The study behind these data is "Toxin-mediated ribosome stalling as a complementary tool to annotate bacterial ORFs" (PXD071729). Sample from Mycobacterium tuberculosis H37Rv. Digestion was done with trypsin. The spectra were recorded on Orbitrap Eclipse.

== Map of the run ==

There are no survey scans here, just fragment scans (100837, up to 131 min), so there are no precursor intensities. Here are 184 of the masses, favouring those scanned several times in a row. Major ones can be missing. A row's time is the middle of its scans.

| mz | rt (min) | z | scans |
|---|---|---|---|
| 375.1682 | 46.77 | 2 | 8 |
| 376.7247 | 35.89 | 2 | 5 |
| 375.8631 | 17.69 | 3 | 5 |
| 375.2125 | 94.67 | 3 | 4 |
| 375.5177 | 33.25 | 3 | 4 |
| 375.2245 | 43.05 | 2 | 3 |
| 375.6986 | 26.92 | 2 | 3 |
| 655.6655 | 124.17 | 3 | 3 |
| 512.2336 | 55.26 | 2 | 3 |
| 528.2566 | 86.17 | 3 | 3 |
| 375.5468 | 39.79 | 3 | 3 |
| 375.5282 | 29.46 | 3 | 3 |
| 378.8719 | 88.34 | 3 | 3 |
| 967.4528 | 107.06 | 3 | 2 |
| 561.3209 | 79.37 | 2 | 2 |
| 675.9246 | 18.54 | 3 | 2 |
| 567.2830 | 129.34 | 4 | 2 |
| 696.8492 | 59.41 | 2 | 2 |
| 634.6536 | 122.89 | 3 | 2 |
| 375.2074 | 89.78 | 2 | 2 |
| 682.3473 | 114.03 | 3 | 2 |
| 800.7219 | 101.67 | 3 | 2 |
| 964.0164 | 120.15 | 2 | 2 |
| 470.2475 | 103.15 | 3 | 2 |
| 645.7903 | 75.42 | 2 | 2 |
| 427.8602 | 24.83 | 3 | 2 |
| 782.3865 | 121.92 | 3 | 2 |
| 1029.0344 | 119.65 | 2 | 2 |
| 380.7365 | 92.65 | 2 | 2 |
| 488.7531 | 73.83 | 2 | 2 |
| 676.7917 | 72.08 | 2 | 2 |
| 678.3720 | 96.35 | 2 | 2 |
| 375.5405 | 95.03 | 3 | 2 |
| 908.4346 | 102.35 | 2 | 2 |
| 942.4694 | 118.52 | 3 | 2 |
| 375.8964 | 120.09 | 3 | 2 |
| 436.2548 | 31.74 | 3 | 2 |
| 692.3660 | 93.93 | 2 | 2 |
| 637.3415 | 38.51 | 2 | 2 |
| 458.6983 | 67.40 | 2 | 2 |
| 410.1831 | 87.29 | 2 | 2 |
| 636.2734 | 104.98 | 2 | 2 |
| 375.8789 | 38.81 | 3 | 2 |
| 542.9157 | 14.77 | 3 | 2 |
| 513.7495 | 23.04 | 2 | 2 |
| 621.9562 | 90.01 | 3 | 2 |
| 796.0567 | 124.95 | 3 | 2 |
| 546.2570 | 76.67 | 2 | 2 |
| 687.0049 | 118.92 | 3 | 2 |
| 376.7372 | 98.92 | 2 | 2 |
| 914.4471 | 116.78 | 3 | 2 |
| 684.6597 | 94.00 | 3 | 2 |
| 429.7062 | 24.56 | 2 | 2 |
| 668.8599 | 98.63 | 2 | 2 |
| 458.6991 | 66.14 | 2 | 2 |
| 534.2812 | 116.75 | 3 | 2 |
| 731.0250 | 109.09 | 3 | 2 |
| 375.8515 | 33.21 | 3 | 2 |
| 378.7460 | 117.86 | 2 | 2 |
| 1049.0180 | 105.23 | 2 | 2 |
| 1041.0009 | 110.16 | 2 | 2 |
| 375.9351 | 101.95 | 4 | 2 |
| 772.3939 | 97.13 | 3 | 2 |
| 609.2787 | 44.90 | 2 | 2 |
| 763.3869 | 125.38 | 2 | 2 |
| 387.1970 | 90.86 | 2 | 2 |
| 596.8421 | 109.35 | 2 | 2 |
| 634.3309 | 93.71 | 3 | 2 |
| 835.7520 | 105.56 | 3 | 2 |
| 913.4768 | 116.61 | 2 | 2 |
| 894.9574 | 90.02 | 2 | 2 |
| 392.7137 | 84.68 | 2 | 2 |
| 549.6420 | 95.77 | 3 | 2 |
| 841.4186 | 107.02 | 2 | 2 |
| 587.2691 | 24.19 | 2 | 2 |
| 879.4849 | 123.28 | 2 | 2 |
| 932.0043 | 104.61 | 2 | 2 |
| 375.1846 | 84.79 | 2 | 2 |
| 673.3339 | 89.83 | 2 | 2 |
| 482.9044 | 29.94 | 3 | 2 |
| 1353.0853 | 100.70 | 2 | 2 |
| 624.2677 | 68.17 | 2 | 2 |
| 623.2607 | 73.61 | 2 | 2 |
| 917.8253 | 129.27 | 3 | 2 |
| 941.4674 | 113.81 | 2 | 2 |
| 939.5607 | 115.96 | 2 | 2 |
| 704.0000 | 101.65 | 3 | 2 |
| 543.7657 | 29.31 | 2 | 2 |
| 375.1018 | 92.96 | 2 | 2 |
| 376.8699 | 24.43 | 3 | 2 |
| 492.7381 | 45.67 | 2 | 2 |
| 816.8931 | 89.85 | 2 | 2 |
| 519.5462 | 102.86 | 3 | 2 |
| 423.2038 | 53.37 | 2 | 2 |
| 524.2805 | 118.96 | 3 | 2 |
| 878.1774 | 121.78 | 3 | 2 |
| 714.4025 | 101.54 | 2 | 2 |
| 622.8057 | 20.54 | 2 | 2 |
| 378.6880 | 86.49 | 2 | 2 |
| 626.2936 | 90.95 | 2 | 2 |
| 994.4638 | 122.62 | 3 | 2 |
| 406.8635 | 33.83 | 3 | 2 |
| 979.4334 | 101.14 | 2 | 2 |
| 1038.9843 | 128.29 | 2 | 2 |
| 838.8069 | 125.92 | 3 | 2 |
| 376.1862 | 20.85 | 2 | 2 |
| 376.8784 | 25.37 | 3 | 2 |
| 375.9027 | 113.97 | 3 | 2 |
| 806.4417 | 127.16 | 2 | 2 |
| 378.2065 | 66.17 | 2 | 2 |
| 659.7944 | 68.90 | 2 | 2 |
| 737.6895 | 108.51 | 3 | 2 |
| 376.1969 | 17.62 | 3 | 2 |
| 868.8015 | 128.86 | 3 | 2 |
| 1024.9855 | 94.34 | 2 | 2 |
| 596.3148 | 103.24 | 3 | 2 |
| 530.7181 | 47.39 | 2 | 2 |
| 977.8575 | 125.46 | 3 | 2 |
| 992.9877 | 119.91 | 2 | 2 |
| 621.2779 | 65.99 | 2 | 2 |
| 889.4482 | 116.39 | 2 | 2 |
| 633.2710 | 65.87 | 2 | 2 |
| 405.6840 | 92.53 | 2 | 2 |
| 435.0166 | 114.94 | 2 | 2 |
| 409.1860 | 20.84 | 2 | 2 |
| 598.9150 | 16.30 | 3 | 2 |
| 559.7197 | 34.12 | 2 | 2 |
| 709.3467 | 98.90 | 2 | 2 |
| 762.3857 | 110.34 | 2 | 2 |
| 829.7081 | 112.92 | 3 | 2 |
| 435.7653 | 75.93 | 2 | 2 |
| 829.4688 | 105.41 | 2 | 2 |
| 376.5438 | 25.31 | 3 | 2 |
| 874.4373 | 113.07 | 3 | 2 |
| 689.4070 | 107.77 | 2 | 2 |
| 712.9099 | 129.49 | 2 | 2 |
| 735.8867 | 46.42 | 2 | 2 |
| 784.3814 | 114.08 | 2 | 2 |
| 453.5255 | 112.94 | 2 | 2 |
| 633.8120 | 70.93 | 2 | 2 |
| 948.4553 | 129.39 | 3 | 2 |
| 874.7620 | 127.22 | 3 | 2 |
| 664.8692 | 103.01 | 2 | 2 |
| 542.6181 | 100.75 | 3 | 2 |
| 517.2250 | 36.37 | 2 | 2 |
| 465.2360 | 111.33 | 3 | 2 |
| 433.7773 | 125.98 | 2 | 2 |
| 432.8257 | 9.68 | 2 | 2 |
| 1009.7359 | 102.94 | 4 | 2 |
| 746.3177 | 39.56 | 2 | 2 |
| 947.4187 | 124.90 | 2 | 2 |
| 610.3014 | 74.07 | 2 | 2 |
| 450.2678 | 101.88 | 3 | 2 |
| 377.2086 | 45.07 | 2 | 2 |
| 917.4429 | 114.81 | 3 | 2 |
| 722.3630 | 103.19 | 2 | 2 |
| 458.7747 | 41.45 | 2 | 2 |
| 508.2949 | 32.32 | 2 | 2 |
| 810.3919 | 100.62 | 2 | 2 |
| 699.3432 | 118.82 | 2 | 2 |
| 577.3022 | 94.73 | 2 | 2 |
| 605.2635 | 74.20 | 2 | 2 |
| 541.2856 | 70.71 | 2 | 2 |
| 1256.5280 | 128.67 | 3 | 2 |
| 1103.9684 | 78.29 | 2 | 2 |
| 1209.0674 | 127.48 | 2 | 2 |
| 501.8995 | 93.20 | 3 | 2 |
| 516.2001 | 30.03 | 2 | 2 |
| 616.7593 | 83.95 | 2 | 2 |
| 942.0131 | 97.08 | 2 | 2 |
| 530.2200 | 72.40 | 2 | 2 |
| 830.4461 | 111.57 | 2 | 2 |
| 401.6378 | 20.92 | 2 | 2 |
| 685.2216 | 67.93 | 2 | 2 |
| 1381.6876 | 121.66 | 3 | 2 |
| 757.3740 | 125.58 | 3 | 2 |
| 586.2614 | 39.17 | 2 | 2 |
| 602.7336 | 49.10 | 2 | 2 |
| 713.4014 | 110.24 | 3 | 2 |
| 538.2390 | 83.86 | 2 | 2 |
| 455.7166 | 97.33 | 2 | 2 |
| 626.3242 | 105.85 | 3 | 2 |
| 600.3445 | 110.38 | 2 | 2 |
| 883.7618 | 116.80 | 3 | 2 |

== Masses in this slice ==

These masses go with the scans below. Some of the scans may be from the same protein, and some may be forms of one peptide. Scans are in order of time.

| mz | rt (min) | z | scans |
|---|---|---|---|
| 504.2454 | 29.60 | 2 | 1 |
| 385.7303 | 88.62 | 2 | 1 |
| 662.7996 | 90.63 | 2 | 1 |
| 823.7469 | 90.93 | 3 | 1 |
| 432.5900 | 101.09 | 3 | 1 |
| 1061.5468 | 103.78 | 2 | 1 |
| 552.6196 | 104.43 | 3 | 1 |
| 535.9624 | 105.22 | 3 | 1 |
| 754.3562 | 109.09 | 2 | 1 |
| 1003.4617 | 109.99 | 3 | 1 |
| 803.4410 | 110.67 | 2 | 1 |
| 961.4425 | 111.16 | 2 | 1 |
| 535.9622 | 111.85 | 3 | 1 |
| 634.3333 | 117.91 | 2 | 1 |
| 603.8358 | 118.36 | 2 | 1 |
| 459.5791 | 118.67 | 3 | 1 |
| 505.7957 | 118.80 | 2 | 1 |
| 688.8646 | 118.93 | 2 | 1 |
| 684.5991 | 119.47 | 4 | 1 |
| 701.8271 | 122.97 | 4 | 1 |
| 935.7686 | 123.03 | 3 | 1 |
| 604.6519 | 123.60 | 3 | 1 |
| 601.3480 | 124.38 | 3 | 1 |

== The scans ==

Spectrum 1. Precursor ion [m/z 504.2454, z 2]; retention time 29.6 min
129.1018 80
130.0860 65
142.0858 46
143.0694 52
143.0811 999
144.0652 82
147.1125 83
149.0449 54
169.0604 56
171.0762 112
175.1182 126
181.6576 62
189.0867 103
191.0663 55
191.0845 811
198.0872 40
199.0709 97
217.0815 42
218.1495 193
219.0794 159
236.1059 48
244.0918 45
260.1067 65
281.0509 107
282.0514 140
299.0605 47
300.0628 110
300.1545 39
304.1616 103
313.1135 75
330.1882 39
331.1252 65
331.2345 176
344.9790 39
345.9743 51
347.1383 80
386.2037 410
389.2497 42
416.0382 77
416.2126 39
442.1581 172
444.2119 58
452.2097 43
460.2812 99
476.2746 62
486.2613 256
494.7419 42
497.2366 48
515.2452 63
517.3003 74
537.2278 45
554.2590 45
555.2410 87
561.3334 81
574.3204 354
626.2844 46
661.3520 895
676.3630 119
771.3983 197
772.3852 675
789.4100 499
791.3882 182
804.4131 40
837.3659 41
Call: SMQSGGELAK, 99%
From: HTH-type transcriptional regulatory protein RaaS (raaS, O86312)
Peak annotations: 661.3520 y7; 191.0845 a2; 772.3852 y8-NH3; 789.4100 y8; 386.2037 y8-H2O²⁺; 574.3204 y6; 771.3983 y8-H2O; 218.1495 y2; 331.2345 y3; 219.0794 b2; 460.2812 y4; 147.1125 y1; 129.1018 y1-H2O; 347.1383 b3; 517.3003 y5; 260.1067 int. MQ; 331.1252 int. SGGE; 130.0860 y1-NH3; 244.0918 int. GGE; 452.2097 y9-NH3²⁺; 300.1545 int. GEL

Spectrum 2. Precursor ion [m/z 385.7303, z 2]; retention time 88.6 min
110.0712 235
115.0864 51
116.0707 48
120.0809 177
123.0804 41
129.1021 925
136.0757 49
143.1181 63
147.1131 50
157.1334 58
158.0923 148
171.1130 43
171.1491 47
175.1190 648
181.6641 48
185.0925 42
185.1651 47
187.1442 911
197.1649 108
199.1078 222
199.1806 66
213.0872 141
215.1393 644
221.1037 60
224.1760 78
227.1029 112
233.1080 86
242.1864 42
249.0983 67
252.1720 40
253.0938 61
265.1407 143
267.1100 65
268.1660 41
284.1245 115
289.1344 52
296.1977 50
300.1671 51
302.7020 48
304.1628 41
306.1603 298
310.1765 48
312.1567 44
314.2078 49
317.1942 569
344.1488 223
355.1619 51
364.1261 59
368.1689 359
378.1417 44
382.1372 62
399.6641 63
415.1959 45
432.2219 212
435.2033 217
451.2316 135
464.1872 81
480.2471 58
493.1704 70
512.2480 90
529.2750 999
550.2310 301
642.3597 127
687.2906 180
Call: KLPDAAR, 99%
From: Sec-independent protein translocase protein TatA (tatA, P9WGA1)
Peak annotations: 529.2750 y5; 175.1190 y1; 317.1942 y3; 432.2219 y4; 158.0923 y1-NH3; 265.1407 y5²⁺; 642.3597 y6; 284.1245 int. PDA; 512.2480 y5-NH3; 224.1760 b2-H2O; 355.1619 int. PDAA; 300.1671 y3-NH3; 415.1959 y4-NH3; 242.1864 b2

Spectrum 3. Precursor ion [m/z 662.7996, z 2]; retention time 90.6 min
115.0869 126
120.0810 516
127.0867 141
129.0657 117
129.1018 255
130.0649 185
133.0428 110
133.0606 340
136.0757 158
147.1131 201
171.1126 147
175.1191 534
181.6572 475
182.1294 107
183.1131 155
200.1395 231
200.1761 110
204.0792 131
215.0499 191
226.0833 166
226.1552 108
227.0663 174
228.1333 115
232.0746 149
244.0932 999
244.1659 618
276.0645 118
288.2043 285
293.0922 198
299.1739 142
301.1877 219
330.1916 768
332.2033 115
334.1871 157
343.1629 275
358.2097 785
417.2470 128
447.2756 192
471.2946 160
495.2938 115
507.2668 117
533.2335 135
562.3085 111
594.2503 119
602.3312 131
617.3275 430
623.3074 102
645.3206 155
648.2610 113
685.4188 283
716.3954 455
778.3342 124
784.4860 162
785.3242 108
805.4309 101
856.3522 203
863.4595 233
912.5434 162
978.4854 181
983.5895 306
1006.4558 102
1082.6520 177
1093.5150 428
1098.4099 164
Call: AC(cam)DDFVAEEIR, 90%
From: HTH-type transcriptional regulatory protein RaaS (raaS, O86312)
Peak annotations: 175.1191 y1; 120.0810 immonium F; 716.3954 y6; 617.3275 y5; 1093.5150 y9; 288.2043 y2; 863.4595 y7; 978.4854 y8; 232.0746 b2; 204.0792 a2; 417.2470 y3; 133.0428 immonium C(cam)

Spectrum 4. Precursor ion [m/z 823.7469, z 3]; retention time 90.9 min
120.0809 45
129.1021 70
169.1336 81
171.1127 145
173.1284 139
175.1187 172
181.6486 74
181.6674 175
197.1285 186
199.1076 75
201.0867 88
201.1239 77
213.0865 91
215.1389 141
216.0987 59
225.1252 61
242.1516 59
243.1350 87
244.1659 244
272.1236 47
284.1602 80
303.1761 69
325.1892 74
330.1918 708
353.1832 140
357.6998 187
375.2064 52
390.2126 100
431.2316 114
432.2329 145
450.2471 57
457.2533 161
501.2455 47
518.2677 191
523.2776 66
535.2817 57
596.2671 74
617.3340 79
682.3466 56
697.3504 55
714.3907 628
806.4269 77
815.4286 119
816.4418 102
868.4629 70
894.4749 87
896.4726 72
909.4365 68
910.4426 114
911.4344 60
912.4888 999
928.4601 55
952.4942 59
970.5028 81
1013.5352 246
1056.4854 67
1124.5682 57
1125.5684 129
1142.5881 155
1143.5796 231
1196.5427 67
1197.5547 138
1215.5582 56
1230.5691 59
Call: ELQNENKAEASIETPTPVQSQR, 99%
From: Sec-independent protein translocase protein TatA (tatA, P9WGA1)
Peak annotations: 912.4888 y8; 714.3907 y6; 1013.5352 y9; 518.2677 y4; 357.6998 y6²⁺; 197.1285 int. PV; 175.1187 y1; 1142.5881 y10; 171.1127 int. TP-CO; 215.1389 a2; 353.1832 b3-H2O; 173.1284 int. SI-CO; 1197.5547 b11-NH3; 1125.5684 y10-NH3; 815.4286 y7; 910.4426 b8-NH3; 390.2126 y3; 201.0867 int. AE; 894.4749 y8-H2O; 243.1350 b2; 169.1336 int. PV-CO; 617.3340 y5; 201.1239 int. SI; 199.1076 int. TP; 325.1892 int. PVQ; 596.2671 b5-H2O; 303.1761 y2; 909.4365 b8-H2O; 1196.5427 b11-H2O; 1056.4854 b9; 225.1252 b2-H2O; 216.0987 int. QS; 242.1516 int. LQ; 1124.5682 y10-H2O; 697.3504 y6-NH3; 501.2455 y4-NH3; 272.1236 int. AEA

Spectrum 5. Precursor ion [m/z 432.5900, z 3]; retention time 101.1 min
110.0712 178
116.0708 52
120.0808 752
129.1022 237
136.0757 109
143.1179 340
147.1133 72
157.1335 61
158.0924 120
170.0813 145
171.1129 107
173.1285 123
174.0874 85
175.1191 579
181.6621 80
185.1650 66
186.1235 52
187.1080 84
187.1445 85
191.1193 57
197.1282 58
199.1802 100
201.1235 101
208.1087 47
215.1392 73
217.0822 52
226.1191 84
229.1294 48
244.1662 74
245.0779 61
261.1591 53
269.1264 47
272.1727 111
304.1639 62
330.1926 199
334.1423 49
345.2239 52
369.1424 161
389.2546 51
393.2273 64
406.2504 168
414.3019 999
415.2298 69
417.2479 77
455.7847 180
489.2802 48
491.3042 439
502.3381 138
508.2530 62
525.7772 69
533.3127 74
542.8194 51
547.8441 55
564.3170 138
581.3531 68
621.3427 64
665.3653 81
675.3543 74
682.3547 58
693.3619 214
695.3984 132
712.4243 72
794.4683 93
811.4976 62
Call: NSIAVVNAVRPR, 99%
From: Conserved protein (Rv0530, O06396)
Peak annotations: 175.1191 y1; 491.3042 y9²⁺; 455.7847 y8²⁺; 406.2504 y7²⁺; 695.3984 y6-NH3; 158.0924 y1-NH3; 272.1727 y2; 794.4683 y7-NH3; 174.0874 a2; 712.4243 y6; 581.3531 y5-NH3; 811.4976 y7; 547.8441 y10²⁺

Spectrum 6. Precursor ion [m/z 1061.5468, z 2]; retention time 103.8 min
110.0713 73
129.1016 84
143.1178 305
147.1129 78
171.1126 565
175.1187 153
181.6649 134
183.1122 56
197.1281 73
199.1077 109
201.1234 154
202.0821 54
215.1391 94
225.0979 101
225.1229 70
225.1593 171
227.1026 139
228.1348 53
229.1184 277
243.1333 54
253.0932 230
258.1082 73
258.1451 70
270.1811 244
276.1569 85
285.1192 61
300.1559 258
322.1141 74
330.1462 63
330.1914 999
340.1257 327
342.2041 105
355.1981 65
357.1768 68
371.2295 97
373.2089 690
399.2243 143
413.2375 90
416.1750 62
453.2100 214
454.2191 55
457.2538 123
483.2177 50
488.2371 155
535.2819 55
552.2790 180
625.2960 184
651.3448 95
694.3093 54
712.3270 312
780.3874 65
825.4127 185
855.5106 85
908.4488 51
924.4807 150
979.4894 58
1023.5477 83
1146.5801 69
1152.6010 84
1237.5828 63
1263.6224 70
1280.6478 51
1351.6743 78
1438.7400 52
Call: VAVELGNSAQEVVLSHDPEK as its M+1 isotope, 99%
From: Phosphate-specific transport system accessory protein PhoU homolog 2 (phoU2, P9WI95)
Peak annotations: 373.2089 y3; 171.1126 b2; 340.1257 int. SHD; 712.3270 y6; 143.1178 a2; 229.1184 int. VE; 300.1559 int. AVE; 270.1811 b3; 253.0932 int. HD; 453.2100 int. LSHD; 825.4127 y7; 625.2960 y5; 488.2371 y4; 201.1234 int. LS; 924.4807 y8; 399.2243 b4; 227.1026 int. PE; 199.1077 int. PE-CO; 342.2041 int. VEL; 225.0979 int. SH; 371.2295 a4; 215.1391 int. EL-CO; 413.2375 int. AVEL; 276.1569 y2; 1152.6010 y10; 129.1016 y1-H2O; 1023.5477 y9; 147.1129 y1; 1351.6743 y12; 322.1141 int. SHD-H2O; 110.0713 immonium H; 258.1082 int. QE; 1263.6224 y11-NH3; 258.1451 y2-H2O; 225.1229 int. EL-H2O; 357.1768 int. QEV; 355.1981 y3-H2O; 416.1750 int. SAQE; 979.4894 b19-NH3²⁺; 183.1122 int. LS-H2O; 202.0821 int. NS; 694.3093 y6-H2O; 243.1333 int. EL; 1280.6478 y11

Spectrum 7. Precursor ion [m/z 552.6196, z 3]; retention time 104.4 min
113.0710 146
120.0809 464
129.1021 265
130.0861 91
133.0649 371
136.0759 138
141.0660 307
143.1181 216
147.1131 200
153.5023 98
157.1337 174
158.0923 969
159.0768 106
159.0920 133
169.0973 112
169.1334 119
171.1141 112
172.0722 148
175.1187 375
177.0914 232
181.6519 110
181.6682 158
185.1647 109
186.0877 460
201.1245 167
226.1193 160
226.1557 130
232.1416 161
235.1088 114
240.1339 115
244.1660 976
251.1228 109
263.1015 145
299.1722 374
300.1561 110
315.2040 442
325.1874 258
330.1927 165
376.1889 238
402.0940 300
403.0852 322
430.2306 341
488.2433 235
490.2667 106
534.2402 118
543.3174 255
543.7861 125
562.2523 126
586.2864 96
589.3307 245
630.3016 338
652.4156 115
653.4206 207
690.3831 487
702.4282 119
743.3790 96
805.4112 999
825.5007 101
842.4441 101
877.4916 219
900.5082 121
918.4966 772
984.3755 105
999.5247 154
Call: AVQTDAEVVLPWDGR, 99%
From: Probable molybdenum cofactor guanylyltransferase (mobA, P9WJQ9)
Peak annotations: 158.0923 y1-NH3; 175.1187 y1; 299.1722 b3; 630.3016 y5; 143.1181 a2; 232.1416 y2; 159.0920 immonium W; 171.1141 b2; 842.4441 y7; 743.3790 y6; 586.2864 b6
Probable co-eluting peptide: NALDFLDAPK/2 at m/z 552.29, with 147.1131 y1; 186.0877 b2; 244.1660 y2; 315.2040 y3; 430.2306 y4; 543.3174 y5; 690.3831 y6; 805.4112 y7; 918.4966 y8

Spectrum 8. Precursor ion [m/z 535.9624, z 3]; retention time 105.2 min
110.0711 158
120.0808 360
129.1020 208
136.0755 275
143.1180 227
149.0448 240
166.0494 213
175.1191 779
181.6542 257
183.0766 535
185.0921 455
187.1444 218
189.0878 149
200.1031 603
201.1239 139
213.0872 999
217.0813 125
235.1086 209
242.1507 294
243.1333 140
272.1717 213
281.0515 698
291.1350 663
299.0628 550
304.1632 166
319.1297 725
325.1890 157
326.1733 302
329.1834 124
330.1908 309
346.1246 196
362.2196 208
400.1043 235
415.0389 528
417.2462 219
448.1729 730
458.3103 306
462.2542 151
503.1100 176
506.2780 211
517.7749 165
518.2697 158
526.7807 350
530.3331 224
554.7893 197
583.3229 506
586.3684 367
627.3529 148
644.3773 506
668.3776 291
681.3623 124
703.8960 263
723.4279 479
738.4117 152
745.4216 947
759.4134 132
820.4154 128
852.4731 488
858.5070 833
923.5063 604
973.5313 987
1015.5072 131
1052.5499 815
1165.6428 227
Call: AQAGLLEAEHQAIVR, 99%
From: ESAT-6-like protein EsxO (esxO, P9WNI7) (or a close relative)
Peak annotations: 1052.5499 y9; 175.1191 y1; 923.5063 y8; 200.1031 b2; 183.0766 b2-NH3; 583.3229 y10²⁺; 852.4731 y7; 723.4279 y6; 586.3684 y5; 526.7807 y9²⁺; 458.3103 y4; 242.1507 int. AGL; 668.3776 y12²⁺; 703.8960 y13²⁺; 1165.6428 y10; 362.2196 y6²⁺; 517.7749 y9-H2O²⁺; 518.2697 y9-NH3²⁺; 110.0711 immonium H; 462.2542 y8²⁺; 759.4134 y14-NH3²⁺

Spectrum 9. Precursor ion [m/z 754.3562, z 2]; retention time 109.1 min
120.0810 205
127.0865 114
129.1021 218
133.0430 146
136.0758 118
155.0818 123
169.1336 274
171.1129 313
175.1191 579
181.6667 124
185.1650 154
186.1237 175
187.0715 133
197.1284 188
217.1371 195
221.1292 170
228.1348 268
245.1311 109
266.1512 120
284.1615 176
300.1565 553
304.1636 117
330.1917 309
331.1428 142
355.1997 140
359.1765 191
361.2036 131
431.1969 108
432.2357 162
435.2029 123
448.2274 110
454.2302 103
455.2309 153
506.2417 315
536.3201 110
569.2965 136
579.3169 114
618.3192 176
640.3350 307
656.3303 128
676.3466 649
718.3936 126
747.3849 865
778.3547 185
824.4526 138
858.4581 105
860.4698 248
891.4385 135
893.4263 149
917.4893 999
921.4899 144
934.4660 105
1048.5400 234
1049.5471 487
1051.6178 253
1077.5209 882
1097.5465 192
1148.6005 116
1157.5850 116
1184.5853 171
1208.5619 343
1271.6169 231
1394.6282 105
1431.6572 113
Call: LGEMC(cam)GLAGIAMER, 99%
From: Phosphate-specific transport system accessory protein PhoU homolog 2 (phoU2, P9WI95)
Peak annotations: 917.4893 y9; 1077.5209 y10; 747.3849 y7; 676.3466 y6; 175.1191 y1; 300.1565 b3; 1208.5619 y11; 506.2417 y4; 171.1129 b2; 860.4698 y8; 133.0430 immonium C(cam); 331.1428 int. C(cam)GL; 187.0715 int. GE; 435.2029 y3; 304.1636 y2; 431.1969 b4; 1394.6282 y13

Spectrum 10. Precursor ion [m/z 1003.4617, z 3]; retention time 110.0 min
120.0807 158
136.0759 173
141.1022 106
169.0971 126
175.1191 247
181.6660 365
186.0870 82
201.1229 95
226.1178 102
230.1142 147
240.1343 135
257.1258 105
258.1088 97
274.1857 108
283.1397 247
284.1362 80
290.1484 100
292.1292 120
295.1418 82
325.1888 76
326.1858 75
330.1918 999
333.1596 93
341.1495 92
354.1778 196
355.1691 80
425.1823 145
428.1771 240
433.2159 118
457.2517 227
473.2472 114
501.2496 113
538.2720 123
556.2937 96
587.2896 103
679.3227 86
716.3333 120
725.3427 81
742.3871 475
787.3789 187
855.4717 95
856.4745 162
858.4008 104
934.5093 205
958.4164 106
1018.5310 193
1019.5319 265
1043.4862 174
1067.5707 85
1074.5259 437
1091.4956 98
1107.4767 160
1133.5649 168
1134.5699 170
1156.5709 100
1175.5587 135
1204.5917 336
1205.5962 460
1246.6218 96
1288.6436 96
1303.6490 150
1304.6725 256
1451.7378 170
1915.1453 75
Call: unidentified

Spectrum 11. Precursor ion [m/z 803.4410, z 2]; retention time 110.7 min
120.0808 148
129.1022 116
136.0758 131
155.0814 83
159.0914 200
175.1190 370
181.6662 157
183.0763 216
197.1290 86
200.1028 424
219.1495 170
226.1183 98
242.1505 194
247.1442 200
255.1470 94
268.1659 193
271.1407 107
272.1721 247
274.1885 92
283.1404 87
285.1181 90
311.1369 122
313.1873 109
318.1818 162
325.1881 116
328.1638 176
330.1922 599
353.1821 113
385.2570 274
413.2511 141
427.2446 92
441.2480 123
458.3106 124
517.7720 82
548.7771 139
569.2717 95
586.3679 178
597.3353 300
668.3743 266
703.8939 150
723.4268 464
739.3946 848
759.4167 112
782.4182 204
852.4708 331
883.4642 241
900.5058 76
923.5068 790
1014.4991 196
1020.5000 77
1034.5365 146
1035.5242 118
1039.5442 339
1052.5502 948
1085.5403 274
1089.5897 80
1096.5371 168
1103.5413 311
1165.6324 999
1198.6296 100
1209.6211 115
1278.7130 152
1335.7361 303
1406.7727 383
Same neutral mass as scan 8, at another charge, but 5 min later. Shared peaks include scan 8's y5, y6, y7, y8, y9, y10, y12²⁺ and y13²⁺.
Call: AQAGLLEAEHQAIVR, 99%
From: ESAT-6-like protein EsxO (esxO, P9WNI7) (or a close relative)
Peak annotations: 1165.6324 y10; 1052.5502 y9; 923.5068 y8; 723.4268 y6; 200.1028 b2; 1406.7727 y13; 175.1190 y1; 852.4708 y7; 1335.7361 y12; 668.3743 y12²⁺; 883.4642 b9; 183.0763 b2-NH3; 242.1505 int. AGL; 586.3679 y5; 328.1638 b4; 1278.7130 y11; 703.8939 y13²⁺; 1034.5365 y9-H2O; 413.2511 a5; 458.3106 y4; 441.2480 b5; 311.1369 b4-NH3; 1035.5242 y9-NH3; 759.4167 y14-NH3²⁺; 313.1873 int. QAI; 271.1407 b3; 274.1885 y2; 517.7720 y9-H2O²⁺; 1020.5000 b10
Probable co-eluting peptide: VGVTGNPANTNALIAMTNAPDIPR/3 at m/z 803.09, with 272.1721 y2; 385.2570 y3; 597.3353 y5; 782.4182 y7; 1014.4991 y9; 1085.5403 y10; 1096.5371 b12; 1198.6296 y11; 1209.6211 b13

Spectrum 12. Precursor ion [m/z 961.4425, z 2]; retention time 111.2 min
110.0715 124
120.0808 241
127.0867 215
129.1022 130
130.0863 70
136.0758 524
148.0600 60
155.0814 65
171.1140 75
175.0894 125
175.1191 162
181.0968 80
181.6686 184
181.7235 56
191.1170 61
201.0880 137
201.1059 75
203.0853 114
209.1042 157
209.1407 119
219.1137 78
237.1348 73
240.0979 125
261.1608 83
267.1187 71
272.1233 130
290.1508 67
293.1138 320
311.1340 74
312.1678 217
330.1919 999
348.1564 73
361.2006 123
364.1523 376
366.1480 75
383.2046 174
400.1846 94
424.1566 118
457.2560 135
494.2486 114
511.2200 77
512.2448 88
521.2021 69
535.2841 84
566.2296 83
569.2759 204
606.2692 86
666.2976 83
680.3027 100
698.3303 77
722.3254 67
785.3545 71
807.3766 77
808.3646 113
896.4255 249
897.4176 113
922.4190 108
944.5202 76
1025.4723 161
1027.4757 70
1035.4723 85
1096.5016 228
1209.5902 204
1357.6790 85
Call: AMYEAFLAEAQQGEAHVG, 99%
From: HTH-type transcriptional regulatory protein RaaS (raaS, O86312)
Peak annotations: 136.0758 immonium Y; 364.1523 int. YEA; 896.4255 y9; 120.0808 immonium F; 1096.5016 y11; 312.1678 y3; 1209.5902 y12; 569.2759 y6; 383.2046 y4; 1025.4723 y10; 272.1233 int. AEA; 175.0894 a2; 110.0715 immonium H; 424.1566 int. MYE; 203.0853 b2; 808.3646 b7-H2O; 897.4176 b8; 680.3027 y7-NH3; 400.1846 int. AEAQ; 512.2448 y5; 566.2296 b5; 511.2200 int. YEAF; 807.3766 y8-H2O; 366.1480 b3; 348.1564 int. EAF

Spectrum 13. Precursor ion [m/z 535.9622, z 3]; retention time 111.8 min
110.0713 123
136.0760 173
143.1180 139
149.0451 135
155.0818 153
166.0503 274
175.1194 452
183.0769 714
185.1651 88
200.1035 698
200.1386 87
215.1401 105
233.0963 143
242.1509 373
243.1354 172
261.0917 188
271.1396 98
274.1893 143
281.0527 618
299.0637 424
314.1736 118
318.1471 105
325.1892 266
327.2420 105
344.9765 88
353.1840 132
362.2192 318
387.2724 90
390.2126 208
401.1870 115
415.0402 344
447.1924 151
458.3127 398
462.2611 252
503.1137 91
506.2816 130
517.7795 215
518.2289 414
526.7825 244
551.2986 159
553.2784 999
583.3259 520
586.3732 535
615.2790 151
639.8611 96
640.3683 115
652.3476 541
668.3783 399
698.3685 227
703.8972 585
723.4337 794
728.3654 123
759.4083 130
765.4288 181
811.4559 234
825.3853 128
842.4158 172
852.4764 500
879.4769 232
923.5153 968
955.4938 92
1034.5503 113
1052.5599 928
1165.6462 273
Same precursor as scan 8, but 7 min later. Recurring here: scan 8's y8, y8²⁺, y9, y9²⁺, y10, y10²⁺, y12²⁺ and y13²⁺.
Call: AQAGLLEAEHQAIVR, 99%
From: ESAT-6-like protein EsxO (esxO, P9WNI7) (or a close relative)
Peak annotations: 923.5153 y8; 1052.5599 y9; 723.4337 y6; 183.0769 b2-NH3; 200.1035 b2; 703.8972 y13²⁺; 586.3732 y5; 583.3259 y10²⁺; 852.4764 y7; 175.1194 y1; 668.3783 y12²⁺; 458.3127 y4; 242.1509 int. AGL; 362.2192 y6²⁺; 1165.6462 y10; 462.2611 y8²⁺; 526.7825 y9²⁺; 517.7795 y9-H2O²⁺; 243.1354 int. LE; 274.1893 y2; 759.4083 y14-NH3²⁺; 110.0713 immonium H; 314.1736 int. LEA; 640.3683 y11²⁺ iso1; 1034.5503 y9-H2O; 215.1401 int. LE-CO; 271.1396 b3; 639.8611 y11²⁺; 387.2724 y3

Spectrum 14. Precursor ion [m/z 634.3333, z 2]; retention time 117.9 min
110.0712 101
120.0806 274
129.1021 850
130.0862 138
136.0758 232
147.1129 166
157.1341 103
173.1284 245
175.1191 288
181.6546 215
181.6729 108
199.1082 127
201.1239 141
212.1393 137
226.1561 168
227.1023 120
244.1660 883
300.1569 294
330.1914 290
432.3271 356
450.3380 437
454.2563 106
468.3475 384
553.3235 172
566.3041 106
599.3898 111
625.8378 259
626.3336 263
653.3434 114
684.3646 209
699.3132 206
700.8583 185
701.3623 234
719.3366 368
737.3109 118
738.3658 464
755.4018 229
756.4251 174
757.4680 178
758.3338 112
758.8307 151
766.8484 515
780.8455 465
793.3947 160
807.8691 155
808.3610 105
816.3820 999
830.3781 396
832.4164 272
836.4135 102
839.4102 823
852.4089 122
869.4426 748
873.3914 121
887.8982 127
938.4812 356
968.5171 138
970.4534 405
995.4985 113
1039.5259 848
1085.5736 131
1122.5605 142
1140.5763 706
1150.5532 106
Call: ADLVNAMVAHAR, 99%
From: CysO-cysteine peptidase (mec, P9WHS1)
Peak annotations: 869.4426 y8; 300.1569 b3; 175.1191 y1; 755.4018 y7; 684.3646 y6; 553.3235 y5; 968.5171 y9; 454.2563 y4; 110.0712 immonium H

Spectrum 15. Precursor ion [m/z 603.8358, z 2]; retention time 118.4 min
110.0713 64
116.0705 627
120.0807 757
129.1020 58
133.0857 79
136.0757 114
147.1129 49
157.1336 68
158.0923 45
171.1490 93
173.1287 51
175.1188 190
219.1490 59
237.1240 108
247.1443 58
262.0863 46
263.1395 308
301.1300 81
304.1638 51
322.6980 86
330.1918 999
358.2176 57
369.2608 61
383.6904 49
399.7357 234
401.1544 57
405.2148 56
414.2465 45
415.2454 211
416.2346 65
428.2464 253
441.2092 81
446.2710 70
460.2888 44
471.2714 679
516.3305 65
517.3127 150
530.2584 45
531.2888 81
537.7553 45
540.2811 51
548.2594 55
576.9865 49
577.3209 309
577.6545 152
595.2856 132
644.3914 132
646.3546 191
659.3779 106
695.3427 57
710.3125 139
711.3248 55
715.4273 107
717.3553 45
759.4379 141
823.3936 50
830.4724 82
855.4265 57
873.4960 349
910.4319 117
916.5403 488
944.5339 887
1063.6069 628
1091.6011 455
Call: RVIFQATGAFP, 99%
From: Phosphate-specific transport system accessory protein PhoU homolog 2 (phoU2, P9WI95)
Peak annotations: 944.5339 b9; 120.0807 immonium F; 1063.6069 a10; 116.0705 y1; 916.5403 a9; 1091.6011 b10; 873.4960 b8; 263.1395 y2; 428.2464 b8-H2O²⁺; 399.7357 b7-H2O²⁺; 644.3914 b5; 715.4273 b6; 322.6980 b5²⁺; 516.3305 b4; 369.2608 b3; 358.2176 b6²⁺

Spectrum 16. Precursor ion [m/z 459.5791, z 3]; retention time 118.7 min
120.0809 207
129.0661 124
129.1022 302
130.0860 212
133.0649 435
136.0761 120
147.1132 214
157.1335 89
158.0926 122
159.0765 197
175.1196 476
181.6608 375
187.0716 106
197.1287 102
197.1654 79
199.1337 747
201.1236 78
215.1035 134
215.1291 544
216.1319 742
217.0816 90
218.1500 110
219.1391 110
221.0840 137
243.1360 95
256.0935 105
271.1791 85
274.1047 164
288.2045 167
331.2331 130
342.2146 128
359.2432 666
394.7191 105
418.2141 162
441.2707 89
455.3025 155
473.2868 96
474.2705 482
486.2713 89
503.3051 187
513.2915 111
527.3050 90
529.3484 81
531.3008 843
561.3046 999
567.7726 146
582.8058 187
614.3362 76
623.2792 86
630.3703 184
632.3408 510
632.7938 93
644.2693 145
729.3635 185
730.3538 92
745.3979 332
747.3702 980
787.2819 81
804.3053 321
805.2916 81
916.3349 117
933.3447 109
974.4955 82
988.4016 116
Call: KMSALVDASDALR, 99%
From: Probable molybdenum cofactor guanylyltransferase (mobA, P9WJQ9)
Peak annotations: 561.3046 y5; 747.3702 y7; 531.3008 b5; 359.2432 y3; 632.3408 y6; 474.2705 y4; 175.1196 y1; 745.3979 b7; 159.0765 int. SA; 503.3051 a5; 729.3635 y7-H2O; 630.3703 b6; 288.2045 y2; 274.1047 int. DAS; 418.2141 b4; 215.1035 int. VD; 342.2146 y3-NH3; 158.0926 y1-NH3; 513.2915 b5-H2O; 187.0716 int. DA; 256.0935 int. DAS-H2O; 271.1791 y2-NH3; 614.3362 y6-H2O

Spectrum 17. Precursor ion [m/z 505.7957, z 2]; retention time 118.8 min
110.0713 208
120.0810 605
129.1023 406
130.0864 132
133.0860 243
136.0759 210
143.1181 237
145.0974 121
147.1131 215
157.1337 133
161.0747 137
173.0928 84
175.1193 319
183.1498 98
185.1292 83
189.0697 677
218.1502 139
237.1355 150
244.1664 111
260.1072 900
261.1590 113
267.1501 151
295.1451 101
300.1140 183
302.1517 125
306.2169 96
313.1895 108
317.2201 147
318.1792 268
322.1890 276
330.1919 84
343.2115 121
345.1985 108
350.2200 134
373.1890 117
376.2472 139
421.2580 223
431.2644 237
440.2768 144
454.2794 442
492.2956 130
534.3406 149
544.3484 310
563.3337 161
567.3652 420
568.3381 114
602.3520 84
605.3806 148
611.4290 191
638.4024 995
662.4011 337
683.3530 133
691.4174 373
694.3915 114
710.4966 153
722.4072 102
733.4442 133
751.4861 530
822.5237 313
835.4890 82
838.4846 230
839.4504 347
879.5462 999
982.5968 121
Call: MGALALHVAK, 99%
From: Phosphate-specific transport system accessory protein PhoU homolog 2 (phoU2, P9WI95)
Peak annotations: 879.5462 y9; 638.4024 y6; 260.1072 b3; 189.0697 b2; 751.4861 y7; 454.2794 y4; 567.3652 y5; 129.1023 y1-H2O; 822.5237 y8; 322.1890 int. ALH; 421.2580 int. ALHV; 147.1131 y1; 110.0713 immonium H; 237.1355 int. HV; 317.2201 y3; 440.2768 y9²⁺; 218.1502 y2; 376.2472 y7²⁺; 161.0747 a2; 350.2200 int. LHV; 157.1337 int. AL-CO; 130.0864 y1-NH3; 373.1890 b4; 313.1895 int. GALA; 345.1985 a4; 185.1292 int. AL

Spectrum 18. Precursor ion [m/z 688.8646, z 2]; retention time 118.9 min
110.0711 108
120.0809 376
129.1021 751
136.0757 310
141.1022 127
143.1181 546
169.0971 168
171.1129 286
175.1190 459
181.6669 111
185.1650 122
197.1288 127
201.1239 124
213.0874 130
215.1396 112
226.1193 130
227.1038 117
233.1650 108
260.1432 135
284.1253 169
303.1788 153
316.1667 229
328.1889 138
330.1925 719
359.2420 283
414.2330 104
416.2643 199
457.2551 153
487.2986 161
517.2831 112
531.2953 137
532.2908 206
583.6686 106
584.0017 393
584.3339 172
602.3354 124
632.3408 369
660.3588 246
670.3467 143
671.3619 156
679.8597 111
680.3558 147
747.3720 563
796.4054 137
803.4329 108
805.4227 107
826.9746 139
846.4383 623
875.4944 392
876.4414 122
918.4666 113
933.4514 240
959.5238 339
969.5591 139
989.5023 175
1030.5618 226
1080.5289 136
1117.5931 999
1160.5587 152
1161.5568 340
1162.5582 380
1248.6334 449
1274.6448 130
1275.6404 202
Same neutral mass as scan 16, in a different charge state and at about the same time. Shared peaks include that scan's b5, y1, y3, y6 and y7.
Call: KMSALVDASDALR, 99%
From: Probable molybdenum cofactor guanylyltransferase (mobA, P9WJQ9)
Peak annotations: 1117.5931 y11; 846.4383 y8; 747.3720 y7; 175.1190 y1; 1248.6334 y12; 632.3408 y6; 959.5238 y9; 359.2420 y3; 1030.5618 y10; 680.3558 p-NH3²⁺; 328.1889 int. LVD; 531.2953 b5; 260.1432 b2; 679.8597 p-H2O²⁺

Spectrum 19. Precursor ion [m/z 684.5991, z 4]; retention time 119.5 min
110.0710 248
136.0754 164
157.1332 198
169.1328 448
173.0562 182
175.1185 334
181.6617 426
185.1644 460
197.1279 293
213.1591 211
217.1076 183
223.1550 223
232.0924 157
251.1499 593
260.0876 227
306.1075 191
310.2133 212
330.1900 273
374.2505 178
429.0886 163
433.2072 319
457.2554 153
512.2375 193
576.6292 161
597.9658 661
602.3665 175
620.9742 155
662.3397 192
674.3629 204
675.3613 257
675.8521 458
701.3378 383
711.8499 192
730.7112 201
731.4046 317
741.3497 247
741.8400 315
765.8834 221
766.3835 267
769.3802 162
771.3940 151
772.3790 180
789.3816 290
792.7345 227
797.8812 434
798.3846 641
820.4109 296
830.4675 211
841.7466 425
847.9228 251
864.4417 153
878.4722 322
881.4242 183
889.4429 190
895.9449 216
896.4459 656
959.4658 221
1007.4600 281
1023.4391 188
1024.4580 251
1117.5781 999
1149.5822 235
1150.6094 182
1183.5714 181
Call: IVM(ox)ADSRPLTNVNSAAGLHAPM(ox)QPGR, 90%
From: Probable molybdenum cofactor guanylyltransferase (mobA, P9WJQ9)
Peak annotations: 185.1644 a2; 841.7466 y24³⁺; 701.3378 y6; 175.1185 y1; 820.4109 b16-NH3²⁺; 789.3816 b7; 110.0710 immonium H; 792.7345 y23³⁺; 213.1591 b2; 730.7112 y21³⁺; 711.8499 y14²⁺; 772.3790 y7; 457.2554 y4; 771.3940 b7-H2O

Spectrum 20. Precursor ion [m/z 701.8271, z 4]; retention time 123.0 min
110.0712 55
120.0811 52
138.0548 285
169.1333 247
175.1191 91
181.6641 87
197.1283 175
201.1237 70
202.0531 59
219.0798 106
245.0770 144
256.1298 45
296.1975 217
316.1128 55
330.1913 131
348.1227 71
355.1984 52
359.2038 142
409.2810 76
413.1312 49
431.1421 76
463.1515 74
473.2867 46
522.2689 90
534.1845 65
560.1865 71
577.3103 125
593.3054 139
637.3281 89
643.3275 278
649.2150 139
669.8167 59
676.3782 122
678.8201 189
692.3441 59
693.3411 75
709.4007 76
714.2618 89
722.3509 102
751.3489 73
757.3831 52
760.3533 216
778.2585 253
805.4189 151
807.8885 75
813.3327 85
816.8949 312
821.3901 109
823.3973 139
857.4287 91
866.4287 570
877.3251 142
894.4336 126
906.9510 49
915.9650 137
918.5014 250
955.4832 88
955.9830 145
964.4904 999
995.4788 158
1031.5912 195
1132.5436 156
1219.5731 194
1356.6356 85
Call: AM(ox)EDADEVPVVIYHSHTATEAYPSR, 99%
From: CysO-cysteine peptidase (mec, P9WHS1)
Peak annotations: 964.4904 y17²⁺; 866.4287 y15²⁺; 816.8949 y14²⁺; 643.3275 y17³⁺; 778.2585 b7; 169.1333 int. VP-CO; 296.1975 int. VPV; 760.3533 y13²⁺; 1219.5731 y11; 678.8201 y12²⁺; 197.1283 int. VP; 995.4788 y9; 1132.5436 y10; 955.9830 y17-NH3²⁺; 245.0770 int. ED; 359.2038 y3; 877.3251 b8; 649.2150 b6; 593.3054 y5; 823.3973 y7; 915.9650 y16²⁺; 894.4336 y8; 219.0798 b2; 722.3509 y6; 175.1191 y1; 857.4287 y15-H2O²⁺; 522.2689 y4; 714.2618 b7-CH4SO; 955.4832 y17-H2O²⁺; 813.3327 b8-CH4SO; 1356.6356 y12; 709.4007 int. PVVIYH; 431.1421 int. EDAD; 409.2810 int. PVVI; 807.8885 y14-H2O²⁺; 463.1515 b4; 751.3489 y13-H2O²⁺; 348.1227 b3; 534.1845 b5; 669.8167 y12-H2O²⁺; 110.0712 immonium H; 316.1128 int. EDA; 906.9510 y16-H2O²⁺
Probable co-eluting peptide: TATVLLEVPFSAR/2 at m/z 702.40, with 577.3103 y5; 676.3782 y6; 805.4189 y7; 918.5014 y8; 1031.5912 y9

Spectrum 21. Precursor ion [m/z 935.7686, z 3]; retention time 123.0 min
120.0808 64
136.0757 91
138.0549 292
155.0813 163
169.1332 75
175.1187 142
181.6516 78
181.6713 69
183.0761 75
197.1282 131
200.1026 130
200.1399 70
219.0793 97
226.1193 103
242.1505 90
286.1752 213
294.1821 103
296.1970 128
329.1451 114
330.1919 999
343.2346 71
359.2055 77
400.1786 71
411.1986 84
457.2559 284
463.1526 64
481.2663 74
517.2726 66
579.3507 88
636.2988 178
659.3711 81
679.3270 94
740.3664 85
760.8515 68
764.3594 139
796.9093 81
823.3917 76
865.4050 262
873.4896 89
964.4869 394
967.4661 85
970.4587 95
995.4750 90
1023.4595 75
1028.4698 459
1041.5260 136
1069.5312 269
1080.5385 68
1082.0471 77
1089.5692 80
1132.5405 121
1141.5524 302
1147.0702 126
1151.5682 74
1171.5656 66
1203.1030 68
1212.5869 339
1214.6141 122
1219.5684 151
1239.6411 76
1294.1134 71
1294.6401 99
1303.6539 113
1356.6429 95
Call: AM(ox)EDADEVPVVIYHSHTATEAYPSR as its M+1 isotope, 90%
From: CysO-cysteine peptidase (mec, P9WHS1)
Peak annotations: 964.4869 y17²⁺; 1069.5312 y19-H2O²⁺; 155.0813 b2-CH4SO; 1219.5684 y11; 175.1187 y1; 1132.5405 y10; 219.0793 b2; 1356.6429 y12; 136.0757 immonium Y; 995.4750 y9; 359.2055 y3; 823.3917 y7; 1171.5656 y21²⁺; 463.1526 b4

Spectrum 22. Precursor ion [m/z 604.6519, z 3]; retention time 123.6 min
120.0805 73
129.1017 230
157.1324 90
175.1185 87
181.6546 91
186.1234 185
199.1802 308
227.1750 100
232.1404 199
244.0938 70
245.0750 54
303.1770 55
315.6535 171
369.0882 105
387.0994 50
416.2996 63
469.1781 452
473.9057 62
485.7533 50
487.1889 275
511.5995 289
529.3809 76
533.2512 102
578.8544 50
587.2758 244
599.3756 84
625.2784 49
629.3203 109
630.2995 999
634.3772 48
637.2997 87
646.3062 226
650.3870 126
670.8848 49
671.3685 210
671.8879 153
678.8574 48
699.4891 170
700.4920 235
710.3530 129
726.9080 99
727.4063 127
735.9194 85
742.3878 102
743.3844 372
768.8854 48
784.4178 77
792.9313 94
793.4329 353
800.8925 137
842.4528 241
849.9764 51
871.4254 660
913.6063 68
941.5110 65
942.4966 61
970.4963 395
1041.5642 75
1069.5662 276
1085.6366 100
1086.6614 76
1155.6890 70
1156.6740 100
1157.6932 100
Compared with scan 7, this peptide measures about 156.10 Da heavier. The peaks in common include that scan's y1, y2, y5, y6 and y7. Shifted by that mass: scan 7's b6 to 742.3878 (b7 here).
Call: RAVQTDAEVVLPWDGR, 99%
From: Probable molybdenum cofactor guanylyltransferase (mobA, P9WJQ9)
Peak annotations: 630.2995 y5; 871.4254 b8; 970.4963 b9; 743.3844 y6; 1069.5662 b10; 842.4528 y7; 232.1404 y2; 315.6535 y5²⁺; 742.3878 b7; 533.2512 y4; 175.1185 y1; 1041.5642 a10; 942.4966 a9; 485.7533 b9²⁺

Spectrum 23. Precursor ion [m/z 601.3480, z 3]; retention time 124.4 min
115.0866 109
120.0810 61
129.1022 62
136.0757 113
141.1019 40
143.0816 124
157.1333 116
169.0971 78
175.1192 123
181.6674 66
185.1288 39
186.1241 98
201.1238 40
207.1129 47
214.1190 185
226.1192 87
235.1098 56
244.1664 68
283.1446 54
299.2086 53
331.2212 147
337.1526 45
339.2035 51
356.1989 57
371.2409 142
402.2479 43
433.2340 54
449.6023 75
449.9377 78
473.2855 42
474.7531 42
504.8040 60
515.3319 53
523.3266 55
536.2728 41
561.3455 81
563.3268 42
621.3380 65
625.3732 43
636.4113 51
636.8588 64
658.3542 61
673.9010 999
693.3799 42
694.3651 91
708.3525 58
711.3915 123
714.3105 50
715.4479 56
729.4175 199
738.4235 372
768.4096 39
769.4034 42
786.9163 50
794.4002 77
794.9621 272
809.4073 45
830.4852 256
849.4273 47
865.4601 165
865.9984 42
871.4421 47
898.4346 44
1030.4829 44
Call: AAAIEPQLALLPPADRR, 99%
From: Conserved protein (Rv2327, P71885)
Peak annotations: 673.9010 y12²⁺; 738.4235 y13²⁺; 794.9621 y14²⁺; 830.4852 y15²⁺; 729.4175 y13-H2O²⁺; 214.1190 b3; 331.2212 y2; 143.0816 b2; 711.3915 y6; 175.1192 y1; 157.1333 int. AI-CO; 115.0866 a2; 186.1241 a3; 694.3651 y6-NH3; 226.1192 int. PQ; 561.3455 y10²⁺; 169.0971 int. PA; 504.8040 y9²⁺; 356.1989 y6²⁺; 523.3266 int. PQLAL; 636.4113 int. PQLALL; 339.2035 int. PQL; 625.3732 y11²⁺; 693.3799 y6-H2O; 865.9984 y16²⁺; 141.1019 int. PA-CO; 185.1288 int. AI

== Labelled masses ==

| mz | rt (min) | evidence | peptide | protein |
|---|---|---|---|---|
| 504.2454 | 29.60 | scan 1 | SMQSGGELAK | raaS |
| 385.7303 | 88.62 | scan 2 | KLPDAAR | tatA |
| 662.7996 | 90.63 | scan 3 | AC(cam)DDFVAEEIR | raaS |
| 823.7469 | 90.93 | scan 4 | ELQNENKAEASIETPTPVQSQR | tatA |
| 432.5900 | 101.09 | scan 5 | NSIAVVNAVRPR | Conserved protein (O06396) |
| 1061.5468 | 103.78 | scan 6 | VAVELGNSAQEVVLSHDPEK as its M+1 isotope | phoU2 |
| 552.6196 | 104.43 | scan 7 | AVQTDAEVVLPWDGR | mobA |
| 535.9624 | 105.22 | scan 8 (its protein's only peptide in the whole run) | AQAGLLEAEHQAIVR | esxO (or a close relative) (rests on one peptide) |
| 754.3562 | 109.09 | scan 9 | LGEMC(cam)GLAGIAMER | phoU2 |
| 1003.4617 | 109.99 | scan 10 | unknown | - |
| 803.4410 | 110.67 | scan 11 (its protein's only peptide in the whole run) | AQAGLLEAEHQAIVR | esxO (or a close relative) (rests on one peptide) |
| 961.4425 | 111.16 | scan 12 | AMYEAFLAEAQQGEAHVG | raaS |
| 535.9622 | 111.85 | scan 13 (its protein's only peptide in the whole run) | AQAGLLEAEHQAIVR | esxO (or a close relative) (rests on one peptide) |
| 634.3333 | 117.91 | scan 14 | ADLVNAMVAHAR | mec |
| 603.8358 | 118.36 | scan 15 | RVIFQATGAFP | phoU2 |
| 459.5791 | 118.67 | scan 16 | KMSALVDASDALR | mobA |
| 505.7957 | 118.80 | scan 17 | MGALALHVAK | phoU2 |
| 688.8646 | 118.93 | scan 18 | KMSALVDASDALR | mobA |
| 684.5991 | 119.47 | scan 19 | IVM(ox)ADSRPLTNVNSAAGLHAPM(ox)QPGR | mobA |
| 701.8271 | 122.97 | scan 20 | AM(ox)EDADEVPVVIYHSHTATEAYPSR | mec |
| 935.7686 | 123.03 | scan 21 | AM(ox)EDADEVPVVIYHSHTATEAYPSR as its M+1 isotope | mec |
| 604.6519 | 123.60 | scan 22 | RAVQTDAEVVLPWDGR | mobA |
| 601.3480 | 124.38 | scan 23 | AAAIEPQLALLPPADRR | Conserved protein (P71885) |

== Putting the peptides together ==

- Scans 1, 3 and 12: 3 peptides of HTH-type transcriptional regulatory protein RaaS (raaS, O86312). These scans cover residues 56-66, 101-110 and 195-212 of its 212 residues.
- Scans 2 and 4: 2 peptides of Sec-independent protein translocase protein TatA (tatA, P9WGA1). These scans cover residues 24-30 and 45-66 of its 83 residues.
- Scans 6, 9, 15 and 17: 4 peptides of Phosphate-specific transport system accessory protein PhoU homolog 2 (phoU2, P9WI95). These scans cover residues 16-29, 93-102, 127-146 and 203-213 of its 213 residues.
- Scans 7, 16, 18, 19 and 22: 4 peptides of Probable molybdenum cofactor guanylyltransferase (mobA, P9WJQ9). These scans cover residues 122-137 and 163-201 of its 201 residues.
- Scans 14, 20 and 21: 2 peptides of CysO-cysteine peptidase (mec, P9WHS1). These scans cover residues 15-26 and 75-99 of its 146 residues.